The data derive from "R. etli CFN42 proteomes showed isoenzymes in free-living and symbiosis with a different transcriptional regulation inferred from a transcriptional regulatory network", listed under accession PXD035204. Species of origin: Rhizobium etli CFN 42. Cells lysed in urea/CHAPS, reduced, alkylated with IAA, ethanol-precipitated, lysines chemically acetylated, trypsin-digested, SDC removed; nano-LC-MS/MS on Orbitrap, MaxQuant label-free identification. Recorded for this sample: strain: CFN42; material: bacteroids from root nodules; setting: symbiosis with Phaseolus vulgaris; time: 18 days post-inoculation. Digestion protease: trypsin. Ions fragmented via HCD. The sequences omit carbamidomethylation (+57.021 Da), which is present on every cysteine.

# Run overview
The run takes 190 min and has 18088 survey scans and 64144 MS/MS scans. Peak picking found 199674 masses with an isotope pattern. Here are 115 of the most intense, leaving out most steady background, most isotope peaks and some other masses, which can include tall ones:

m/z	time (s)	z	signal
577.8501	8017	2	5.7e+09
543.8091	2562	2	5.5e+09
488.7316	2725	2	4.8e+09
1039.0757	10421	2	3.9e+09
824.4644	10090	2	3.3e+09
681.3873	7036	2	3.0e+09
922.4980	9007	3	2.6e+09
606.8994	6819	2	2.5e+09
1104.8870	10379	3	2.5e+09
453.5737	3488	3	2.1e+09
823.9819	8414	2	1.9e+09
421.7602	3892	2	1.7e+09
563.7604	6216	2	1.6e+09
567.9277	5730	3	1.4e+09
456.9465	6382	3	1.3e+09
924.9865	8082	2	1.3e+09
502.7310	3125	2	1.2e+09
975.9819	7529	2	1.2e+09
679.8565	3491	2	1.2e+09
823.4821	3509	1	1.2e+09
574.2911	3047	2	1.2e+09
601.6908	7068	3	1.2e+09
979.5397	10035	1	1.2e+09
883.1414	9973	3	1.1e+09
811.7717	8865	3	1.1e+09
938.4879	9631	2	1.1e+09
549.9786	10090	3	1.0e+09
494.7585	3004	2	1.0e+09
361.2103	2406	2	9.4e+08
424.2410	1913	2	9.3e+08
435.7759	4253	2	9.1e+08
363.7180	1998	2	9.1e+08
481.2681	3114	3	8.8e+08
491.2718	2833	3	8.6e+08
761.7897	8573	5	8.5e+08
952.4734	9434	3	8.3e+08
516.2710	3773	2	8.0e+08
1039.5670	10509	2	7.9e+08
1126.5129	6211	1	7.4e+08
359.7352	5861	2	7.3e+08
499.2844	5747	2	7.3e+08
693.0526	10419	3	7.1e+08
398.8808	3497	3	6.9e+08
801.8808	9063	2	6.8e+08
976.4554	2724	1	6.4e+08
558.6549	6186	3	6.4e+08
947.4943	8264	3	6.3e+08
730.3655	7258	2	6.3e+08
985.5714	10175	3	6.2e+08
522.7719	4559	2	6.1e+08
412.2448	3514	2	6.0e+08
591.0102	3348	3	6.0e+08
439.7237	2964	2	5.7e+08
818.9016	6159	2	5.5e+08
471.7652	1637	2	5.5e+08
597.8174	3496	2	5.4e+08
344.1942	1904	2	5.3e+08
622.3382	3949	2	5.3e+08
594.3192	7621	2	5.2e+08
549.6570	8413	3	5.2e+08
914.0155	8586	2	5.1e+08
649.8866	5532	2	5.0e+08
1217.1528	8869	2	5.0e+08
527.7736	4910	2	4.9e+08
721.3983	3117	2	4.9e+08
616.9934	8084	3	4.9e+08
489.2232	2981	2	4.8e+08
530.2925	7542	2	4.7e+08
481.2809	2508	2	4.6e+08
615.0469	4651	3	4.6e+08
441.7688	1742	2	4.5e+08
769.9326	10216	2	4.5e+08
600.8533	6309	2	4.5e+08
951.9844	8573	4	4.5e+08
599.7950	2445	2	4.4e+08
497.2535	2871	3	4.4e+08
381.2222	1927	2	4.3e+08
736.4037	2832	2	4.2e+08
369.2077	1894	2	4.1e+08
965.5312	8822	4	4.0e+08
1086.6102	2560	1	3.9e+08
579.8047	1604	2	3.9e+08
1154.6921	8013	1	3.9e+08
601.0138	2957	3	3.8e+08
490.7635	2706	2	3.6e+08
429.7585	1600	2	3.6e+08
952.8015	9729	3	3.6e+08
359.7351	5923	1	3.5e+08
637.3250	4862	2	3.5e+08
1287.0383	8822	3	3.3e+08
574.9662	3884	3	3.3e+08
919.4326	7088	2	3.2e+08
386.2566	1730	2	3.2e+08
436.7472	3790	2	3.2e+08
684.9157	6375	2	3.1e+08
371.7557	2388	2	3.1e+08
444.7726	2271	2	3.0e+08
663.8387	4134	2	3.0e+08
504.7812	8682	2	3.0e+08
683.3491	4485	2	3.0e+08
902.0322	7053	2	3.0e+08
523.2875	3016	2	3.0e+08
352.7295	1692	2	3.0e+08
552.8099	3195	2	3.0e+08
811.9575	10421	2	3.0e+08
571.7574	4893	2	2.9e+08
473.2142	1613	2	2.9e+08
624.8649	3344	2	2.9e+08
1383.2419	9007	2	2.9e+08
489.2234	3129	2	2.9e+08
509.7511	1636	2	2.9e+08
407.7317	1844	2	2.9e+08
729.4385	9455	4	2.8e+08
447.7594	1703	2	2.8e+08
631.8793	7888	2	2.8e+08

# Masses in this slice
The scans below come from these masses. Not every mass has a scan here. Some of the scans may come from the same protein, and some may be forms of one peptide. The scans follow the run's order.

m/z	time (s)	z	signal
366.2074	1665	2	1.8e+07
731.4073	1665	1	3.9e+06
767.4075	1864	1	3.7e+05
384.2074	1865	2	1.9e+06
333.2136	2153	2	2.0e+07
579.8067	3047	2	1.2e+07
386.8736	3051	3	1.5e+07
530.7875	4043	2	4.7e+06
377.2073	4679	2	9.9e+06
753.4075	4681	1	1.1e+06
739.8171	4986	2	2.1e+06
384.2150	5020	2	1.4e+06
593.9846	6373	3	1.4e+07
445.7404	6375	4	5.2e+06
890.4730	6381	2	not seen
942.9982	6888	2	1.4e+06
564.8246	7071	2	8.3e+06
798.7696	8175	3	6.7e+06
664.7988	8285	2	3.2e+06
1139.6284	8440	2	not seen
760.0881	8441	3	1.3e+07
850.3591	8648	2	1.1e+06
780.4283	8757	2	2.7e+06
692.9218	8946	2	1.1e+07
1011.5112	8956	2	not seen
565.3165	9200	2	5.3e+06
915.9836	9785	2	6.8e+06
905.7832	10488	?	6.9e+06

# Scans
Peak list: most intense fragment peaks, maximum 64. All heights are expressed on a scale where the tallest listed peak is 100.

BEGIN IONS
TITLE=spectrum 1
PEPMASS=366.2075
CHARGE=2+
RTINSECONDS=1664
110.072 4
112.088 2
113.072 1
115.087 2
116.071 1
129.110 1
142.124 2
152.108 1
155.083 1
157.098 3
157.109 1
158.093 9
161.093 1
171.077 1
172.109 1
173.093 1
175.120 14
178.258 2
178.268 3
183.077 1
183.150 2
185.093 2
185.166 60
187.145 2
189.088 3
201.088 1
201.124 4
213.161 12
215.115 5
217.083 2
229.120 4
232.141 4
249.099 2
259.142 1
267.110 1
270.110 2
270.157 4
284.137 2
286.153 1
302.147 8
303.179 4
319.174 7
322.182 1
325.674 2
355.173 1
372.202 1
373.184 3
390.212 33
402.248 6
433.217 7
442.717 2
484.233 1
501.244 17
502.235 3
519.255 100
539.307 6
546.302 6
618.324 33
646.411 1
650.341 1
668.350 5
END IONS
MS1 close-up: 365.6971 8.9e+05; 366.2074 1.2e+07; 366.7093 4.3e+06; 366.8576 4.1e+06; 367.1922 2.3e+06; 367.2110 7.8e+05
Fragment matches: 112.09: imm R-NH3; 157.11: y1-H2O+; 158.09: y1-NH3+; 173.09: int EA-CO; 175.12: y1+; 183.08: int EA-H2O; 185.17: a2+; 201.09: int EA; 201.12: int VE-CO; 213.16: b2+; 215.12: y2-NH3+; 229.12: int VE; 232.14: y2+; 302.15: y3-NH3+; 319.17: y3+; 372.20: y4-H2O+; 373.18: y4-NH3+; 390.21: y4+; 501.24: y5-H2O+; 519.26: y5+; 618.32: y6+
Top candidate: IVEASGR (confidence 99%)
Protein: Ubiquinone/menaquinone biosynthesis C-methyltransferase UbiE (ubiE, Q2KDB0)

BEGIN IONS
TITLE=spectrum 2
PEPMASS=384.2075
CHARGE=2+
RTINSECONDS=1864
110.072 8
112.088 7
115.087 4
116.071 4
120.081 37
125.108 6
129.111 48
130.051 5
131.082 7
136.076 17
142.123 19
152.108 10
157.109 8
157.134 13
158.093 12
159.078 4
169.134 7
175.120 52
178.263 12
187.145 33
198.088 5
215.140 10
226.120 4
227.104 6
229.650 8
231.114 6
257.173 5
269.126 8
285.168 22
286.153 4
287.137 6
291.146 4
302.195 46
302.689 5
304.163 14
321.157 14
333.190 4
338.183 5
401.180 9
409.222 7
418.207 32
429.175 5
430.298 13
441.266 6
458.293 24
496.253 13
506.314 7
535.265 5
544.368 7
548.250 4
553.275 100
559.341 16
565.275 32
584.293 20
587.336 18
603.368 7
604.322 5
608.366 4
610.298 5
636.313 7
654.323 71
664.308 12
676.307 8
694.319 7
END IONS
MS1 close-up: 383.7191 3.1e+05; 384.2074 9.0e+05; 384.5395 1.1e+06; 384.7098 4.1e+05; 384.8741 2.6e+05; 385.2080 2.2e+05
Fragment matches: 112.09: imm R-NH3; 136.08: imm Y; 157.11: y1-H2O+; 158.09: y1-NH3+; 175.12: y1+; 187.15: a2+; 215.14: b2+; 321.16: y2-NH3+; 338.18: y2+; 409.22: y3+; 496.25: y4+; 535.27: y5-H2O+; 553.28: y5+; 636.31: y6-H2O+; 654.32: y6+
Top candidate: LTGSAYR (confidence 99%)
Protein: Hypothetical conserved protein (RHE_CH00337, Q2KDC7)

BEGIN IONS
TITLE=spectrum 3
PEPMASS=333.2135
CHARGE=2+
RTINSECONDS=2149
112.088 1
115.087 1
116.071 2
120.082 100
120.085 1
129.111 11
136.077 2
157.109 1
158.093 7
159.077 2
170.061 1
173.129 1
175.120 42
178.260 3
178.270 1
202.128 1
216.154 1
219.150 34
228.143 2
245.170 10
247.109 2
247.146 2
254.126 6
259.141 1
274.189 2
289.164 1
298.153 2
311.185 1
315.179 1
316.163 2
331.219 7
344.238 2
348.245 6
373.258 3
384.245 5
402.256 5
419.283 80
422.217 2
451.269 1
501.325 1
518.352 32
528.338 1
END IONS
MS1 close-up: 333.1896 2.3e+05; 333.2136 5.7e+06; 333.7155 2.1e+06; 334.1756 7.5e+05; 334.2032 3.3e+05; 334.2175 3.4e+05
Fragment matches: no assignments
Top candidate: unknown

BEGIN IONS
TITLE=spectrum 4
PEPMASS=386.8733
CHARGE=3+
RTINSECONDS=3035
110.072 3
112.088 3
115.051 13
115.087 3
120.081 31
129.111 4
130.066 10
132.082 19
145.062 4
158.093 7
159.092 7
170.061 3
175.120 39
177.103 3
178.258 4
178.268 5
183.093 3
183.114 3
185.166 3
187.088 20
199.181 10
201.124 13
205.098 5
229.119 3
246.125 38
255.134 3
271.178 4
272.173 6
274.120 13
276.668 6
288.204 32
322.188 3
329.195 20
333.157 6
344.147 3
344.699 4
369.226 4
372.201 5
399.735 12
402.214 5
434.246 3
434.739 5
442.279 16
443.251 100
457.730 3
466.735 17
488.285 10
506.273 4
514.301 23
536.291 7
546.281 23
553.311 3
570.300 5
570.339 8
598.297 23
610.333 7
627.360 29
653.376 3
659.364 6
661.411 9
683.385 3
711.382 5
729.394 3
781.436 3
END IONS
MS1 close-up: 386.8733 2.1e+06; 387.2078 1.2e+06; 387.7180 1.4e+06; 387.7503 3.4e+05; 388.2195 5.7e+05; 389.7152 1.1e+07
Fragment matches: 112.09: imm R-NH3; 145.06: int SG; 158.09: y1-NH3+; 159.09: imm W; 175.12: y1+; 246.13: a2+; 271.18: y2-NH3+; 274.12: b2+; 288.20: y2+; 333.16: a3+; 372.20: int SGAR; 399.74: y7++; 434.25: y8-H2O++; 434.74: y8-NH3++; 443.25: y8++; 514.30: y4+; 536.29: y9++; 653.38: y5-NH3+; 781.44: y7-NH3+
Top candidate: SWSGARPELR (confidence 99%)
Protein: Nodulation protein A (nodA, P24154)

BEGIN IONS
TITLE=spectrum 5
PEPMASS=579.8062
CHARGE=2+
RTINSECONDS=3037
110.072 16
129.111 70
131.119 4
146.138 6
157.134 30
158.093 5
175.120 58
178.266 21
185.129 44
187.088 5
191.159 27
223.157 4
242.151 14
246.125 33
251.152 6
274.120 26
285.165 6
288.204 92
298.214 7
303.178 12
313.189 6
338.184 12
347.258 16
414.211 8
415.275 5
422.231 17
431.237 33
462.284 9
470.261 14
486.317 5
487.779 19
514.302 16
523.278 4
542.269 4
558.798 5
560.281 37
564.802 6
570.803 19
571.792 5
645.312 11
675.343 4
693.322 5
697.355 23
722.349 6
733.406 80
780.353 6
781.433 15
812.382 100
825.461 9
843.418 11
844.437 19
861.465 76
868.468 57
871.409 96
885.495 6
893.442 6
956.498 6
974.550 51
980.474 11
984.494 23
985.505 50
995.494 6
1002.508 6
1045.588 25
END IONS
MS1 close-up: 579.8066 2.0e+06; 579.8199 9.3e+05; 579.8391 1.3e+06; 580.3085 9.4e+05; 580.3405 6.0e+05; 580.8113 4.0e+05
Same neutral mass as scan 4, at another charge and at about the same time. Recurring here: scan 4's b2+, y1+, y2+ and y4+.
Fragment matches: 158.09: y1-NH3+; 175.12: y1+; 246.13: a2+; 274.12: b2+; 288.20: y2+; 514.30: y4+; 570.80: precursor-H2O++; 645.31: b6+; 781.43: y7-NH3+; 843.42: a8+; 868.47: y8-NH3+; 871.41: b8+; 885.50: y8+; 956.50: a9+; 984.49: b9+
Top candidate: SWSGARPELR (confidence 90%)
Protein: Nodulation protein A (nodA, P24154)

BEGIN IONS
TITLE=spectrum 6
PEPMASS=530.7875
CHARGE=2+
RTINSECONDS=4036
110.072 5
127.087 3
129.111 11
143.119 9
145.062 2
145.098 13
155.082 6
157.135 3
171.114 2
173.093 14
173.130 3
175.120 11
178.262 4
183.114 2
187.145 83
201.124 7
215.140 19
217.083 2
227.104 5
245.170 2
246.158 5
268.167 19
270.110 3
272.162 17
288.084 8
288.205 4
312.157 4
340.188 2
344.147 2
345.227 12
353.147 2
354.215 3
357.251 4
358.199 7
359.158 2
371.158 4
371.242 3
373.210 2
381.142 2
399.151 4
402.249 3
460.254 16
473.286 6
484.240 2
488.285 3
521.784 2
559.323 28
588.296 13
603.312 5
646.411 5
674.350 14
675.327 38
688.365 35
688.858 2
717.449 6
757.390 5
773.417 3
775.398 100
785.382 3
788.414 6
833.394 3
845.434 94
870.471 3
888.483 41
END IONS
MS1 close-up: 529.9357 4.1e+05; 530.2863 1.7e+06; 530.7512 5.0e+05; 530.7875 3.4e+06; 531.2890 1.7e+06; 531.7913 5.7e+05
Fragment matches: 143.12: int VA-CO; 145.10: a2+; 155.08: b2-H2O+; 171.11: int VA; 173.09: b2+; 173.13: int LS-CO; 175.12: y1+; 183.11: int LS-H2O; 201.12: int LS; 217.08: int SE; 246.16: y2+; 268.17: b3-H2O+; 344.15: int EVD; 345.23: y3+; 373.21: b4+; 460.25: y4+; 484.24: b5-H2O+; 521.78: precursor-H2O++; 559.32: y5+; 688.37: y6+; 757.39: y7-H2O+; 775.40: y7+; 870.47: y8-H2O+; 888.48: y8+
Top candidate: ATLSEVDVAR (confidence 99%)
Protein: Hypothetical conserved protein (RHE_CH00156, Q2KDV5)
Apparently also in the isolation window: TIGISGCPVR (2+), giving 215.14: b2+; 272.16: b3+; 371.24: y3+; 588.30: y5+; 675.33: y6+; 788.41: y7+; 845.43: y8+

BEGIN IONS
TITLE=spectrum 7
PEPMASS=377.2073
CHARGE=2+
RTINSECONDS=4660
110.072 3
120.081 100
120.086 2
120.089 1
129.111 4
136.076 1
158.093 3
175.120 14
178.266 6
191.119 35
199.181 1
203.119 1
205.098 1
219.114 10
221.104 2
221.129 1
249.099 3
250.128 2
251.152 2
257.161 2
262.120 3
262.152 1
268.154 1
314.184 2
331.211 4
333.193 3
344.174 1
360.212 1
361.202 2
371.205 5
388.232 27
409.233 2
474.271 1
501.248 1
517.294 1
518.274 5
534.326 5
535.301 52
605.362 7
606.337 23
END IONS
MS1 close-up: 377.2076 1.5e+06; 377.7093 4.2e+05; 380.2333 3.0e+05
Fragment matches: 120.08: imm F; 158.09: y1-NH3+; 175.12: y1+; 191.12: a2+; 205.10: int FG; 219.11: b2+; 257.16: y2-NH3+; 262.12: int FGG; 268.15: y5++; 314.18: y3-NH3+; 331.21: y3+; 371.21: y4-NH3+; 388.23: y4+; 518.27: y5-NH3+; 535.30: y5+; 606.34: y6+
Top candidate: FAFGGVR (confidence 99%)
Protein: Nodulation protein A (nodA, P24154)

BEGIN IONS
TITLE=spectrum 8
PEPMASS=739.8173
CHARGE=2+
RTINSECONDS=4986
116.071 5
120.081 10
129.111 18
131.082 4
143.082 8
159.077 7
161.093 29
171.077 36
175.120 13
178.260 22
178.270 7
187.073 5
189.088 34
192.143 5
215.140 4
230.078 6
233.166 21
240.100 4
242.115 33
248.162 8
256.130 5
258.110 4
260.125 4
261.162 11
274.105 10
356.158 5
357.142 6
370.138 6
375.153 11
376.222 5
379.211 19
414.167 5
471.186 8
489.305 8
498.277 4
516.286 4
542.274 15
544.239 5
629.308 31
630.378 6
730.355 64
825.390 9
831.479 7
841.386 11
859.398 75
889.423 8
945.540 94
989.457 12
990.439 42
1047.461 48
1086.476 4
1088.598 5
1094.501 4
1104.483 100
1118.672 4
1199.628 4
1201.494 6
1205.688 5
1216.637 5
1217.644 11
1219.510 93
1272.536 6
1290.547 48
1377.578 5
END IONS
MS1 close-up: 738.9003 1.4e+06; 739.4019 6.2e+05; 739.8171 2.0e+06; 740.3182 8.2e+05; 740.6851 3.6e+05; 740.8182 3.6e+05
Fragment matches: 120.08: imm F; 131.08: int SA-CO; 159.08: int SA; 161.09: a2+; 171.08: b2-H2O+; 175.12: y1+; 187.07: int AD; 189.09: b2+; 230.08: int DGG; 242.12: b3-H2O+; 260.13: b3+; 274.11: int SAD; 357.14: b4-H2O+; 375.15: b4+; 379.21: y3+; 414.17: b5-H2O+; 471.19: b6-H2O+; 542.27: y4+; 629.31: y5+; 730.36: y6+; 841.39: y7-H2O+; 859.40: y7+; 990.44: y8+; 1047.46: y9+; 1086.48: y10-H2O+; 1104.48: y10+; 1201.49: y11-H2O+; 1219.51: y11+; 1272.54: y12-H2O+; 1290.55: y12+; 1377.58: y13+
Top candidate: TSADGGMETSYGFR (confidence 99%)
Protein: Ubiquinone/menaquinone biosynthesis C-methyltransferase UbiE (ubiE, Q2KDB0)

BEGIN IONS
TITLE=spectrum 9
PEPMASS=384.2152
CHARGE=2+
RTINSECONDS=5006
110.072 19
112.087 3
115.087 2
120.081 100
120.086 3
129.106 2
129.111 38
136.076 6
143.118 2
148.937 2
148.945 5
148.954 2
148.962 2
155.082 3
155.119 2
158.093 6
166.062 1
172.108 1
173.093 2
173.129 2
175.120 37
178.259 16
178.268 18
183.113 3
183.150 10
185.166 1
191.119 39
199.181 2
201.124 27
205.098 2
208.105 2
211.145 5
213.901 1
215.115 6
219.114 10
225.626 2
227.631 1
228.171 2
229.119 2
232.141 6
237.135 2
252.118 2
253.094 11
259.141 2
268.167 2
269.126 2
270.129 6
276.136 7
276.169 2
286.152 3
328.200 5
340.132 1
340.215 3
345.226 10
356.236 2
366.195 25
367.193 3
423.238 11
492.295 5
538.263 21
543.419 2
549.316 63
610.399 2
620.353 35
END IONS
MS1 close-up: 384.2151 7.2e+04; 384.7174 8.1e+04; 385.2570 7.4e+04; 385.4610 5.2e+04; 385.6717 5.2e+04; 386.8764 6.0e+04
Fragment matches: 112.09: imm R-NH3; 120.08: imm F; 158.09: y1-NH3+; 175.12: y1+; 191.12: a2+; 205.10: int GF; 215.12: y2-NH3+; 219.11: b2+; 232.14: y2+; 276.14: b3+; 328.20: y3-NH3+; 345.23: y3+; 492.30: y4+; 549.32: y5+; 620.35: y6+
Top candidate: FAGFIGR (confidence 99%)
Protein: Hypothetical conserved protein (RHE_CH00156, Q2KDV5)

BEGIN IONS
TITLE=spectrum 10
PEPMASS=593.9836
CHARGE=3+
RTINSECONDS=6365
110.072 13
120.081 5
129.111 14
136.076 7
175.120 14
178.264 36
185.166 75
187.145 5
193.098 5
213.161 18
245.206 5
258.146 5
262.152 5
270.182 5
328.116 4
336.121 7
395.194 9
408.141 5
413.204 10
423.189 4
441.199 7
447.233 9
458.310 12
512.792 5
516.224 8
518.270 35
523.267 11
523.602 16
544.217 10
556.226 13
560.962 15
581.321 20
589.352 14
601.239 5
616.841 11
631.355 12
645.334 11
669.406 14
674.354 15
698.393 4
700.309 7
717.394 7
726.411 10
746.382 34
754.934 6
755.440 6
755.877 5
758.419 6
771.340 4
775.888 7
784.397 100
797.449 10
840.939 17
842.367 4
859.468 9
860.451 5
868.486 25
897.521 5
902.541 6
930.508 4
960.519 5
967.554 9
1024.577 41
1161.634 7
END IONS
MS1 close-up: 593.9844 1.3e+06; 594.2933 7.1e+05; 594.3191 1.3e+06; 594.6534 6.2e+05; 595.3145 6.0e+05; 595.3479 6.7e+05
Fragment matches: 110.07: imm H; 136.08: imm Y; 175.12: y1+; 185.17: a2+; 213.16: b2+; 270.18: b3+; 336.12: int GYD; 458.31: y4+; 512.79: y10++; 523.27: y15+++; 523.60: y15+++ isotope; 560.96: y16+++; 581.32: y11++; 589.35: y5+; 616.84: y12++; 674.35: y13++; 726.41: y6+; 775.89: y15-NH3++; 784.40: y15++; 797.45: y7+; 840.94: y16++; 868.49: y8+; 967.55: y9+; 1024.58: y10+; 1161.63: y11+
Top candidate: VIGYDAHGVAAHMGLLR (confidence 99%)
Protein: Nodulation protein A (nodA, P24154)

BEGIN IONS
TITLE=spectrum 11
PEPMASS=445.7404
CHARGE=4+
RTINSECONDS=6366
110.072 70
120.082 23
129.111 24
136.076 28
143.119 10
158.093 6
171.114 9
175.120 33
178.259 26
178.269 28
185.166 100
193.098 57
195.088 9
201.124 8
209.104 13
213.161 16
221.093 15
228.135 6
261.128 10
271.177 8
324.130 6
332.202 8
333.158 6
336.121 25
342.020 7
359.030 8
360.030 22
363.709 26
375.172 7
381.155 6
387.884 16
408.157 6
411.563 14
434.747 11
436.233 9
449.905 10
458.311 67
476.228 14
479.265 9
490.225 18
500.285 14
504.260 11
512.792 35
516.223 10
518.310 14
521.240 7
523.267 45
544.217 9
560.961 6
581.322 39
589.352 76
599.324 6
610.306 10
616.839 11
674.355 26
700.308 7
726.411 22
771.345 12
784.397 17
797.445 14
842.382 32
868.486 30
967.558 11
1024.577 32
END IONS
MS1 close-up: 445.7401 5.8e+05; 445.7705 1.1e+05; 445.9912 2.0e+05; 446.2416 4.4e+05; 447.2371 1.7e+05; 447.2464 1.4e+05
Same neutral mass as scan 10, at another charge and at about the same time. The peaks in common include that scan's y10+, y10++, y11++, y12++, y13++, y15++, y15+++ and y16+++.
Fragment matches: 110.07: imm H; 136.08: imm Y; 143.12: int IG-CO; 158.09: y1-NH3+; 171.11: int IG; 175.12: y1+; 185.17: a2+; 193.10: int GY-CO; 195.09: int HG; 209.10: int AH; 213.16: b2+; 221.09: int GY; 228.14: int GVA; 271.18: y2-NH3+; 324.13: int DAH; 336.12: int GYD; 363.71: y6++; 381.16: int DAHG; 387.88: y11+++; 411.56: y12+++; 434.75: y8++; 449.91: y13+++; 458.31: y4+; 504.26: y14+++; 512.79: y10++; 523.27: y15+++; 560.96: y16+++; 581.32: y11++; 589.35: y5+; 616.84: y12++; 674.36: y13++; 726.41: y6+; 784.40: y15++; 797.45: y7+; 868.49: y8+; 967.56: y9+; 1024.58: y10+
Top candidate: VIGYDAHGVAAHMGLLR (confidence 99%)
Protein: Nodulation protein A (nodA, P24154)

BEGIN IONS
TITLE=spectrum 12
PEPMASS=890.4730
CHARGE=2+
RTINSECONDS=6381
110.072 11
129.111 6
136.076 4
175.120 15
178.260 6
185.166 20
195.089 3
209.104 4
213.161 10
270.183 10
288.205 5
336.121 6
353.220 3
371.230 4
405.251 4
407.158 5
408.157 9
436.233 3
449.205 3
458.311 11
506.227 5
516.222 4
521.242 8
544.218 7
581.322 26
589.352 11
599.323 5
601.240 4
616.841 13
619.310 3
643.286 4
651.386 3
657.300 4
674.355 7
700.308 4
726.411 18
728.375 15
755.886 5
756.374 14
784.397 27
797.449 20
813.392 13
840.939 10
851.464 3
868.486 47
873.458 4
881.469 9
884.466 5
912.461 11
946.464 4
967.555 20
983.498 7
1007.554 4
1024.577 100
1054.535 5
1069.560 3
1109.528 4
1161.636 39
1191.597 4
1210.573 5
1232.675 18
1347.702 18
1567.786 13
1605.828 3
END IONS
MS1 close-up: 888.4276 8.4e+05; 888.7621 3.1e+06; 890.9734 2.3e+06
Same neutral mass as scan 11, at another charge and at about the same time. The peaks in common include scan 11's y7+, y8+, y9+, y10+, y11++, y12++, y13++ and y15++.
Fragment matches: 110.07: imm H; 136.08: imm Y; 175.12: y1+; 185.17: a2+; 195.09: int HG; 209.10: int AH; 213.16: b2+; 270.18: b3+; 288.21: y2+; 336.12: int GYD; 407.16: int GYDA; 449.21: int IGYD; 458.31: y4+; 581.32: y11++; 589.35: y5+; 616.84: y12++; 619.31: b6+; 674.36: y13++; 726.41: y6+; 728.38: a7+; 755.89: y14++; 756.37: b7+; 784.40: y15++; 797.45: y7+; 813.39: b8+; 840.94: y16++; 851.46: y8-NH3+; 868.49: y8+; 881.47: precursor-H2O++; 884.47: a9+; 912.46: b9+; 967.56: y9+; 983.50: b10+; 1007.55: y10-NH3+; 1024.58: y10+; 1054.54: b11+; 1161.64: y11+; 1191.60: b12+; 1232.68: y12+; 1347.70: y13+; 1567.79: y15+; 1605.83: b16+
Top candidate: VIGYDAHGVAAHMGLLR (confidence 99%)
Protein: Nodulation protein A (nodA, P24154)

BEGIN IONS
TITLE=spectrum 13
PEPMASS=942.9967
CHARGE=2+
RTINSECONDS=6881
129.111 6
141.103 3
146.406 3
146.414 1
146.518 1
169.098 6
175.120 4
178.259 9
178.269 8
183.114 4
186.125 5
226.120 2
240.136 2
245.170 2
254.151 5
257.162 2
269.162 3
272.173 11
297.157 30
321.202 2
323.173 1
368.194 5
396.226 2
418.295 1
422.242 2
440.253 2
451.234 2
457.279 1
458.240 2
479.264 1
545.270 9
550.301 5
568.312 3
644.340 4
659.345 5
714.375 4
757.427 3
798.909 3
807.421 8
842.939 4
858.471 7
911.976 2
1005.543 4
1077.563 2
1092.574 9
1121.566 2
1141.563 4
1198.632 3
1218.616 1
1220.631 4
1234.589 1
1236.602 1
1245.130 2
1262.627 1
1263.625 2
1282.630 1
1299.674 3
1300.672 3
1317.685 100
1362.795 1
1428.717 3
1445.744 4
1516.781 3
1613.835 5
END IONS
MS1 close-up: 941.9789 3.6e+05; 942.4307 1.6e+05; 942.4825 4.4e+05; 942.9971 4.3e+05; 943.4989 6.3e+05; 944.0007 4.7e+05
Fragment matches: 141.10: int AP-CO; 169.10: int AP; 175.12: y1+; 183.11: b2-H2O+; 226.12: int QP; 240.14: int APA; 254.15: b3-H2O+; 272.17: y2+; 297.16: int PAQ; 368.19: int APAQ; 422.24: b5-H2O+; 440.25: b5+; 458.24: y4+; 545.27: y5+; 550.30: b6-H2O+; 568.31: b6+; 644.34: y6+; 659.35: y12++; 714.38: y13-H2O++; 757.43: y7+; 798.91: y15-NH3++; 807.42: y15++; 842.94: y16++; 858.47: y8+; 1005.54: y9+; 1092.57: y10+; 1220.63: y11+; 1299.67: y12-H2O+; 1300.67: y12-H2O+ isotope; 1317.69: y12+; 1428.72: y13-NH3+; 1445.74: y13+; 1516.78: y14+; 1613.84: b16+
Top candidate: VTAPAQPQSFTLVSGEPR (confidence 99%)
Protein: Hypothetical conserved protein (RHE_CH00337, Q2KDC7)

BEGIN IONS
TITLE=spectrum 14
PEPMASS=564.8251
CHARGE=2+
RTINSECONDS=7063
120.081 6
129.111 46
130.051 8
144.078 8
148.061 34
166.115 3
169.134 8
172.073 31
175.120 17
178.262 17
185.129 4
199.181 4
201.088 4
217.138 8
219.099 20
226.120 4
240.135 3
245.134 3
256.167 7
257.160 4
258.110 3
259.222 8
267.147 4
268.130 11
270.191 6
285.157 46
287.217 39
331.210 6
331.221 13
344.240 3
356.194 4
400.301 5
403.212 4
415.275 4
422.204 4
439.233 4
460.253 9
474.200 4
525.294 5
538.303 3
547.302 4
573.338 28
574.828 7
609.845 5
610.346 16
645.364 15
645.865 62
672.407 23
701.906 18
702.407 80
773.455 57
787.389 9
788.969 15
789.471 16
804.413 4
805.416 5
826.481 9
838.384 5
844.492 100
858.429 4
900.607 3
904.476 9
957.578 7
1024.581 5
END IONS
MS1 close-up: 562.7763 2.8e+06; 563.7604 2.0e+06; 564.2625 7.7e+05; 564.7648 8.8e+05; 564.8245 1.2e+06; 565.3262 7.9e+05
Fragment matches: 144.08: a2+; 172.07: b2+; 175.12: y1+; 185.13: int LA; 257.16: a3+; 267.15: b3-H2O+; 268.13: b3-NH3+; 285.16: b3+; 331.21: y3+; 356.19: b4+; 439.23: b5-H2O+; 460.25: y4+; 538.30: b6-H2O+; 573.34: y5+; 672.41: y6+; 773.46: y7+; 826.48: y8-H2O+; 844.49: y8+; 957.58: y9+
Top candidate: NGLATVLEGVR (confidence 99%)
Protein: Nodulation protein A (nodA, P24154)

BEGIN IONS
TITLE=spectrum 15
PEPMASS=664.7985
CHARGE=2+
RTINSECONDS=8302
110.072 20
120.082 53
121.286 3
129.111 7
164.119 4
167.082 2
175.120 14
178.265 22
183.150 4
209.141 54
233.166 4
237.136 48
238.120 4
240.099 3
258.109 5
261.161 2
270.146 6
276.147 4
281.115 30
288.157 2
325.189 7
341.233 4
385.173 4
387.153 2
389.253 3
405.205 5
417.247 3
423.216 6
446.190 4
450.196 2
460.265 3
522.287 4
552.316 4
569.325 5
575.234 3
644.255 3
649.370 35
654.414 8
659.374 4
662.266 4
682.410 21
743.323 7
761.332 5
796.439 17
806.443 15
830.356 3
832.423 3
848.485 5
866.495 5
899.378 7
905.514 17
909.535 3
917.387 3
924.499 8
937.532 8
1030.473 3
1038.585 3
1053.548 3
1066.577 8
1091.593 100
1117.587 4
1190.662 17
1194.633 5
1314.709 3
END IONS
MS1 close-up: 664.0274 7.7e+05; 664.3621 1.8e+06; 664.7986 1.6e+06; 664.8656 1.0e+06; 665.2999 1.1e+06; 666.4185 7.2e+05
Fragment matches: 120.08: imm F; 281.12: y2+; 446.19: b4+; 575.23: b5+; 644.26: b6-H2O+; 662.27: b6+; 743.32: b7-H2O+; 761.33: b7+; 830.36: b8-H2O+; 917.39: b9-H2O+; 1030.47: b10-H2O+
Top candidate: TSQEESVSSLFD (confidence 90%)
Protein: Ribose-phosphate pyrophosphokinase (prsAch, Q2K5U6)
Apparently also in the isolation window: AIRPMLPSAEQFPYTLR (3+), giving 175.12: y1+; 341.23: b3+; 389.25: y3+; 552.32: y4+; 569.33: b5+; 649.37: y5+; 682.41: b6+; 796.44: y6+; 866.50: b8+; 924.50: y7+; 937.53: b9+; 1053.55: y8+; 1066.58: b10+; 1194.63: b11+

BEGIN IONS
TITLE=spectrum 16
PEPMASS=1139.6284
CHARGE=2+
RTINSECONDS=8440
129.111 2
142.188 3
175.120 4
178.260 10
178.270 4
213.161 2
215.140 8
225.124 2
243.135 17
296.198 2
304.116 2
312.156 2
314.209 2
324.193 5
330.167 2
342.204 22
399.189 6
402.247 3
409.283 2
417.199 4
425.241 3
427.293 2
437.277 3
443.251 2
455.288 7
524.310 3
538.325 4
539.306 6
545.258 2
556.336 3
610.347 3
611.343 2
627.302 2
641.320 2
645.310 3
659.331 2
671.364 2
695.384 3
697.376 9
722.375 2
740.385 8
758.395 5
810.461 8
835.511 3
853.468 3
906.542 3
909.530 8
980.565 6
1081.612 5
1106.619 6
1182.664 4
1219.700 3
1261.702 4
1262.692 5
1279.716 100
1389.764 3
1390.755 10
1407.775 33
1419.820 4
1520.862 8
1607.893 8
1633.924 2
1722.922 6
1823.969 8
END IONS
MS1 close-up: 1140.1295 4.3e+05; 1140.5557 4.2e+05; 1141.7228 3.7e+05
Fragment matches: 175.12: y1+; 213.16: int LV; 215.14: a2+; 225.12: b2-H2O+; 243.14: b2+; 304.12: int TDS; 312.16: int ITD-H2O; 314.21: a3+; 324.19: b3-H2O+; 330.17: int ITD; 342.20: b3+; 402.25: y3+; 417.20: int ITDS; 427.29: a4+; 437.28: b4-H2O+; 455.29: b4+; 538.33: b5-H2O+; 539.31: y4+; 556.34: b5+; 610.35: y5+; 671.36: b6+; 695.38: y13-H2O++; 697.38: y6+; 740.39: b7-H2O+; 758.40: b7+; 810.46: y7+; 853.47: b8-H2O+; 909.53: y8+; 980.57: y9+; 1081.61: y10+; 1182.66: y11+; 1261.70: y12-H2O+; 1262.69: y12-NH3+; 1279.72: y12+; 1389.76: y13-H2O+; 1390.76: y13-NH3+; 1407.78: y13+; 1520.86: y14+; 1607.89: y15+; 1722.92: y16+; 1823.97: y17+
Top candidate: ELVITDSIQPTTAVLSAHNIR (confidence 99%)
Protein: Ribose-phosphate pyrophosphokinase (prsAch, Q2K5U6)

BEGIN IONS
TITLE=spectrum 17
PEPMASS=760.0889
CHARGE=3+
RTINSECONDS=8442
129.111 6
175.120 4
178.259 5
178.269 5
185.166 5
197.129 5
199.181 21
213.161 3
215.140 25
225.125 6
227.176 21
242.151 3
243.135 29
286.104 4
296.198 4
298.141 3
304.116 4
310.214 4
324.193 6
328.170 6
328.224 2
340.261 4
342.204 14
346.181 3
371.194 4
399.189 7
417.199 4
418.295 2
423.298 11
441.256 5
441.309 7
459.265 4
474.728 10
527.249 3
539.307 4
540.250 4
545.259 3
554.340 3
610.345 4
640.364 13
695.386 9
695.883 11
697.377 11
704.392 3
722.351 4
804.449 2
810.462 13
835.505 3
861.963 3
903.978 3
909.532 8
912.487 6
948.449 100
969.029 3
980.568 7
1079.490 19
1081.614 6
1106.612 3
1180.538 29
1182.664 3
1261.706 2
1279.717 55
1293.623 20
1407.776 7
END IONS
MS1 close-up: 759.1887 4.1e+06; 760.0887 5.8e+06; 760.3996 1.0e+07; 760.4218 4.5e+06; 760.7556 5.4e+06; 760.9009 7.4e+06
Same neutral mass as scan 16, in a different charge state and at about the same time. The peaks in common include that scan's y6+, y7+, y8+, y9+, y10+, y11+, y12+ and y13+.
Fragment matches: 175.12: y1+; 185.17: int LV-CO; 213.16: int LV; 215.14: a2+; 225.13: b2-H2O+; 242.15: int IQ; 243.14: b2+; 286.10: int TDS-H2O; 304.12: int TDS; 324.19: b3-H2O+; 342.20: b3+; 371.19: int PTTA; 417.20: int ITDS; 539.31: y4+; 610.35: y5+; 640.36: y12++; 695.39: y13-H2O++; 695.88: y13-NH3++; 697.38: y6+; 704.39: y13++; 804.45: y15++; 810.46: y7+; 861.96: y16++; 903.98: y17-NH3++; 909.53: y8+; 912.49: y17++; 969.03: y18++; 980.57: y9+; 1081.61: y10+; 1182.66: y11+; 1261.71: y12-H2O+; 1279.72: y12+; 1407.78: y13+
Top candidate: ELVITDSIQPTTAVLSAHNIR (confidence 99%)
Protein: Ribose-phosphate pyrophosphokinase (prsAch, Q2K5U6)
Apparently also in the isolation window: LILTMPETMSVER (2+), giving 227.18: b2+; 340.26: b3+; 441.31: b4+; 722.35: y6+; 948.45: y8+; 1079.49: y9+; 1180.54: y10+; 1293.62: y11+

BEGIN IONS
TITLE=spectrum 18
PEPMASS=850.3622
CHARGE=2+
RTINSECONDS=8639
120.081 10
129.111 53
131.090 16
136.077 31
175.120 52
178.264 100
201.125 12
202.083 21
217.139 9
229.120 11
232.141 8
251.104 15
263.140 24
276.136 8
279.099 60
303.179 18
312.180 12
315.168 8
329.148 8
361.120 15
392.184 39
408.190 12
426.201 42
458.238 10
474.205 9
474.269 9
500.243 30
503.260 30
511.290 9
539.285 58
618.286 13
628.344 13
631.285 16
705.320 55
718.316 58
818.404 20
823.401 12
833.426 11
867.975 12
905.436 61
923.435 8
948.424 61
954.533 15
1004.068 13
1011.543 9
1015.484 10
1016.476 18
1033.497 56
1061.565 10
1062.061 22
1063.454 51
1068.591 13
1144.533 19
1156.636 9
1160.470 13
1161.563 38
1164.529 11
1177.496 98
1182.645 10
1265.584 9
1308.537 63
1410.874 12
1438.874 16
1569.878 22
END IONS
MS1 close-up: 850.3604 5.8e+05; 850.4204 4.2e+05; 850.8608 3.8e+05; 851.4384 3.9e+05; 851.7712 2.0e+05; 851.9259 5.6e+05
Fragment matches: 136.08: imm Y; 175.12: y1+; 251.10: a2+; 279.10: b2+; 312.18: y2+; 329.15: int NDV; 361.12: int MND; 392.18: b3+; 474.21: int DIMN; 500.24: y4+; 631.29: y5+; 718.32: y6+; 948.42: y8+; 1063.45: y9+; 1160.47: y10-NH3+; 1177.50: y10+; 1308.54: y11+
Top candidate: YDIMNDVMSMGMHR (confidence 99%)
Protein: Ubiquinone/menaquinone biosynthesis C-methyltransferase UbiE (ubiE, Q2KDB0)

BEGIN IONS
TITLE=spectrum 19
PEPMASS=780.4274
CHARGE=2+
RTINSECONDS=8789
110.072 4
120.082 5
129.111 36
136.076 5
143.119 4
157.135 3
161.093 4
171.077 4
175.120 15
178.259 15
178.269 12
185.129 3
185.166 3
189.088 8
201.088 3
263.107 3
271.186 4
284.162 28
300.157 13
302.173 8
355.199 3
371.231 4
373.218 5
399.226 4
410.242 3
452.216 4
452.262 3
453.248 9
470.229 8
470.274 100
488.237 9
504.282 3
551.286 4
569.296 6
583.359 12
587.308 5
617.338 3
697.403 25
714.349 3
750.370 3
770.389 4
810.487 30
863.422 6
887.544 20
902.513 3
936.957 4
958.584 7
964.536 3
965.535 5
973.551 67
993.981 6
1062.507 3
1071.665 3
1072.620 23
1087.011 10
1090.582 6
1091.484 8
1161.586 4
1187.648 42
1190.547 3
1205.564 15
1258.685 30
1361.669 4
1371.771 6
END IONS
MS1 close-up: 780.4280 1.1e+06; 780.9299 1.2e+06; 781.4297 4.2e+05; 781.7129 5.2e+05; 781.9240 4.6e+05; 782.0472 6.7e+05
Fragment matches: 136.08: imm Y; 157.14: int LA-CO; 161.09: a2+; 171.08: b2-H2O+; 175.12: y1+; 185.13: int LA; 189.09: b2+; 284.16: b3-H2O+; 300.16: int LAD; 302.17: b3+; 355.20: b4-H2O+; 373.22: y3+; 399.23: int LADV; 452.26: y4-H2O+; 453.25: y4-NH3+; 470.23: b5-H2O+; 470.27: y4+; 488.24: b5+; 504.28: int YLNL; 569.30: b6-H2O+; 583.36: y5+; 587.31: b6+; 697.40: y6+; 750.37: b7+; 810.49: y7+; 973.55: y8+; 1072.62: y9+; 1090.58: b10+; 1187.65: b11+; 1258.69: y11+; 1371.77: y12+
Top candidate: STLADVYLNLPPTR (confidence 99%)
Protein: Nodulation protein A (nodA, P24154)

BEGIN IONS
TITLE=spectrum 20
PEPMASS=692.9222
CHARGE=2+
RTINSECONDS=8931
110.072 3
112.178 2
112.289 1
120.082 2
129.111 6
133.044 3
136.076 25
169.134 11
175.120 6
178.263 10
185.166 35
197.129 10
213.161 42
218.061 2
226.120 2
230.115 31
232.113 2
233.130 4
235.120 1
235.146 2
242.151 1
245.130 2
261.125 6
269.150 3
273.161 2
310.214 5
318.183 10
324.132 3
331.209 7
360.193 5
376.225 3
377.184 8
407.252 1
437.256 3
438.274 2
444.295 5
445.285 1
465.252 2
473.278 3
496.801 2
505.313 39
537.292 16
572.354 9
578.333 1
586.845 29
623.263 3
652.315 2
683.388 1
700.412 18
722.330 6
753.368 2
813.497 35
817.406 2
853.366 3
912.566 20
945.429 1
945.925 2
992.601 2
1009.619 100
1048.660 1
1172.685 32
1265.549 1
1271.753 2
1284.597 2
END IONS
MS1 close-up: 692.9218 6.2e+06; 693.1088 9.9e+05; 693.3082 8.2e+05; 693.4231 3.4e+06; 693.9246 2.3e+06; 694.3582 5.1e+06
Fragment matches: 136.08: imm Y; 169.13: int PV-CO; 175.12: y1+; 185.17: a2+; 197.13: int PV; 213.16: b2+; 233.13: int YP-CO; 242.15: int LQ; 261.13: int YP; 310.21: int PVL; 331.21: y3+; 360.19: int VYP; 376.23: b3+; 407.25: y7++; 438.27: int PVLQ; 444.30: y4+; 445.29: a4+; 473.28: b4+; 496.80: y9-NH3++; 505.31: y9++; 578.33: y10-NH3++; 586.85: y10++; 683.39: y6-NH3+; 700.41: y6+; 813.50: b7+; 912.57: y8+; 992.60: y9-NH3+; 1009.62: y9+; 1172.69: y10+; 1271.75: y11+
Top candidate: IVYPVLQQLGVR (confidence 99%)
Protein: Nodulation protein A (nodA, P24154)

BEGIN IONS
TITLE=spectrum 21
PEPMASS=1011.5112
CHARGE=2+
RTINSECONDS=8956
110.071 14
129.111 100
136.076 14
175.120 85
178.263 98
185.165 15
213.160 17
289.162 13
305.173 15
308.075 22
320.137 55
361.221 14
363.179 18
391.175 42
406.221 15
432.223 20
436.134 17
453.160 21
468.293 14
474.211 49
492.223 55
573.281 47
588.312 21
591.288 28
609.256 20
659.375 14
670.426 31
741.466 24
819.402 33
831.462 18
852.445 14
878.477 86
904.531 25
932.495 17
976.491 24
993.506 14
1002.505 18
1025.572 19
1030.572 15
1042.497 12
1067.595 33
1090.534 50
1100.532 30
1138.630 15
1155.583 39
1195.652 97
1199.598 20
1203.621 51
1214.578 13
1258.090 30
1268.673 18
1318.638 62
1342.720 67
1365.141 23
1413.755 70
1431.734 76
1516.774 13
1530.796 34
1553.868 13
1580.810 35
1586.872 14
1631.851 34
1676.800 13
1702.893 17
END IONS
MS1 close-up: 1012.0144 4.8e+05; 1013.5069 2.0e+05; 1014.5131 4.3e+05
Fragment matches: 110.07: imm H; 175.12: y1+; 185.17: int VL-CO; 213.16: int VL; 320.14: b3+; 363.18: a4+; 391.18: b4+; 432.22: y4+; 474.21: b5-H2O+; 492.22: b5+; 573.28: b6-H2O+; 588.31: y6+; 591.29: b6+; 819.40: b8+; 932.50: b9+; 976.49: y10+; 1002.51: precursor-H2O++; 1090.53: y11+; 1203.62: y12+; 1318.64: y13+; 1431.73: y14+; 1530.80: y15+; 1631.85: y16+; 1702.89: y17+
Top candidate: [Gln->pyro-Glu]-QAHATVLDINGSMLGVGAER (confidence 99%)
Protein: Ubiquinone/menaquinone biosynthesis C-methyltransferase UbiE (ubiE, Q2KDB0)

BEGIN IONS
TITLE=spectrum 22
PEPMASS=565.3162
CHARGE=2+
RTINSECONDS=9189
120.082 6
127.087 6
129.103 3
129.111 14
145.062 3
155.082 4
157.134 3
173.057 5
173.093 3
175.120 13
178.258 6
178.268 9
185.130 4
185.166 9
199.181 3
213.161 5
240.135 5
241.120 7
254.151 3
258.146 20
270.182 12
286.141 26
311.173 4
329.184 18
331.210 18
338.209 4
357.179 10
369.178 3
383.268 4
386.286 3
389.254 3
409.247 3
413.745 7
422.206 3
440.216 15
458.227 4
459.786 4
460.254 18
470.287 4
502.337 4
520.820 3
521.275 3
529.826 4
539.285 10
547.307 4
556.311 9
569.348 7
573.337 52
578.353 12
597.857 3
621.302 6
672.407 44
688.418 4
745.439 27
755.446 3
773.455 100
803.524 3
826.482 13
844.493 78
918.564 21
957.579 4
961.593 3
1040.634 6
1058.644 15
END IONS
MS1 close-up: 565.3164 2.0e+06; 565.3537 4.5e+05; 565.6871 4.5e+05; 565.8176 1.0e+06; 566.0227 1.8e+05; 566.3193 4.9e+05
Compared with scan 14, this peptide measures about 0.98 Da heavier. The peaks in common include that scan's y1+, y3+, y4+, y5+, y6+, y7+, y8+ and y9+. Shifted by that mass: that scan's b2+ to 173.06, b3+ to 286.14, b4+ to 357.18.
Fragment matches: 145.06: a2+; 155.08: int AT-H2O; 157.13: int LA-CO; 173.06: b2+; 173.09: int AT; 175.12: y1+; 185.13: int LA; 185.17: int VL-CO; 213.16: int VL; 258.15: a3+; 286.14: b3+; 329.18: a4+; 331.21: y3+; 357.18: b4+; 413.75: y8-H2O++; 440.22: b5-H2O+; 458.23: b5+; 460.25: y4+; 470.29: y9-H2O++; 539.29: b6-H2O+; 556.31: precursor-H2O++; 573.34: y5+; 672.41: y6+; 755.45: y7-H2O+; 773.46: y7+; 826.48: y8-H2O+; 844.49: y8+; 957.58: y9+
Top candidate: N[Deamidated]GLATVLEGVR (confidence 99%)
Protein: Nodulation protein A (nodA, P24154)

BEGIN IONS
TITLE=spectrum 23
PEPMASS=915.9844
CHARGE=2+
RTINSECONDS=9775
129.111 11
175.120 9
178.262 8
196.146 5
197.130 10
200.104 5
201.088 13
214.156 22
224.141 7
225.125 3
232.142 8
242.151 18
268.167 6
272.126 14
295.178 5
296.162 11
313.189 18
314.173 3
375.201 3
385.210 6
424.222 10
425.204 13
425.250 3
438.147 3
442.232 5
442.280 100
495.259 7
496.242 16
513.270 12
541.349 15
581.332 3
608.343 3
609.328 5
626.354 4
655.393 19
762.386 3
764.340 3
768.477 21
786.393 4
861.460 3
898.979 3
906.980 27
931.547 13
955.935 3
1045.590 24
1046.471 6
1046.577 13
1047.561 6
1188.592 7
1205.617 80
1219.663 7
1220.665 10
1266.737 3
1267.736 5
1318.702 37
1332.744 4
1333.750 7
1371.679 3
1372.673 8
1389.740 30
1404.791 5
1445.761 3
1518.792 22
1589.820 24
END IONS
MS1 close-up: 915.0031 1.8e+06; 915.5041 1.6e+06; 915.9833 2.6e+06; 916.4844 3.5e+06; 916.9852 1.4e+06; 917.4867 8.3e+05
Fragment matches: 175.12: y1+; 197.13: int VP; 201.09: int AE; 214.16: a2+; 224.14: b2-H2O+; 225.13: b2-NH3+; 232.14: y2+; 242.15: b2+; 268.17: int PLG; 272.13: int AEA; 295.18: b3-H2O+; 296.16: b3-NH3+; 313.19: b3+; 314.17: int LAE; 385.21: int LAEA; 424.22: b4-H2O+; 425.20: b4-NH3+; 425.25: y4-NH3+; 438.15: int CNY; 442.23: b4+; 442.28: y4+; 495.26: b5-H2O+; 496.24: b5-NH3+; 513.27: b5+; 541.35: y5+; 608.34: b6-H2O+; 609.33: b6-NH3+; 626.35: b6+; 655.39: y6+; 768.48: y7+; 786.39: b7+; 906.98: precursor-H2O++; 931.55: y8+; 1045.59: y9+; 1046.47: b9-NH3+; 1188.59: y10-NH3+; 1205.62: y10+; 1318.70: y11+; 1371.68: b12-H2O+; 1372.67: b12-NH3+; 1389.74: y12+; 1518.79: y13+; 1589.82: y14+
Top candidate: QLAEAICNYLNVPLGR (confidence 99%)
Protein: Ribose-phosphate pyrophosphokinase (prsAch, Q2K5U6)

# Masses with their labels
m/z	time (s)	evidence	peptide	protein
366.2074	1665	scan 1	IVEASGR	ubiE
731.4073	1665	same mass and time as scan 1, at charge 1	IVEASGR	ubiE
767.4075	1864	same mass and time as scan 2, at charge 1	LTGSAYR	Hypothetical conserved protein (Q2KDC7)
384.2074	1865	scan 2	LTGSAYR	Hypothetical conserved protein (Q2KDC7)
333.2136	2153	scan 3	unlabelled	-
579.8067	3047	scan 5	SWSGARPELR	nodA
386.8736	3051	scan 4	SWSGARPELR	nodA
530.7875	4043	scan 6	ATLSEVDVAR	Hypothetical conserved protein (Q2KDV5)
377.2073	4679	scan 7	FAFGGVR	nodA
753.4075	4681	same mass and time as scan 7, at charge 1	FAFGGVR	nodA
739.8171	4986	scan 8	TSADGGMETSYGFR	ubiE
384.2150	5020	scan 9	FAGFIGR	Hypothetical conserved protein (Q2KDV5)
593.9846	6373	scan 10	VIGYDAHGVAAHMGLLR	nodA
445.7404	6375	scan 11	VIGYDAHGVAAHMGLLR	nodA
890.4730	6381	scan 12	VIGYDAHGVAAHMGLLR	nodA
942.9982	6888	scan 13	VTAPAQPQSFTLVSGEPR	Hypothetical conserved protein (Q2KDC7)
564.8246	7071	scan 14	NGLATVLEGVR	nodA
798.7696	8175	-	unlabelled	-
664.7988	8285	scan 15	TSQEESVSSLFD	prsAch
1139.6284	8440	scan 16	ELVITDSIQPTTAVLSAHNIR	prsAch
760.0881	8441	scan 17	ELVITDSIQPTTAVLSAHNIR	prsAch
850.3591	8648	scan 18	YDIMNDVMSMGMHR	ubiE
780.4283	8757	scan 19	STLADVYLNLPPTR	nodA
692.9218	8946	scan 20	IVYPVLQQLGVR	nodA
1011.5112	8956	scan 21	[Gln->pyro-Glu]-QAHATVLDINGSMLGVGAER	ubiE
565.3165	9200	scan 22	N[Deamidated]GLATVLEGVR	nodA
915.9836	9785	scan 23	QLAEAICNYLNVPLGR	prsAch
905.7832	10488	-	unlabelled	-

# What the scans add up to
- Scans 1, 8, 18 and 21: 4 peptides of Ubiquinone/menaquinone biosynthesis C-methyltransferase UbiE (ubiE, Q2KDB0). These scans cover residues 6-19, 41-54 and 88-114 of its 258 residues.
- Scans 2 and 13: 2 peptides of Hypothetical conserved protein (RHE_CH00337, Q2KDC7). These scans cover residues 34-58 of its 133 residues.
- Scans 4, 5, 7, 10, 11, 12, 14, 19, 20 and 22: 6 peptides of Nodulation protein A (nodA, P24154). These scans cover residues 47-73, 107-125, 138-148 and 151-164 of its 195 residues.
- Scans 6 and 9: 2 peptides of Hypothetical conserved protein (RHE_CH00156, Q2KDV5). These scans cover residues 154-163 and 215-221 of its 253 residues.
- Scans 15, 16, 17 and 23: 3 peptides of Ribose-phosphate pyrophosphokinase (prsAch, Q2K5U6). These scans cover residues 11-26, 264-284 and 299-310 of its 310 residues.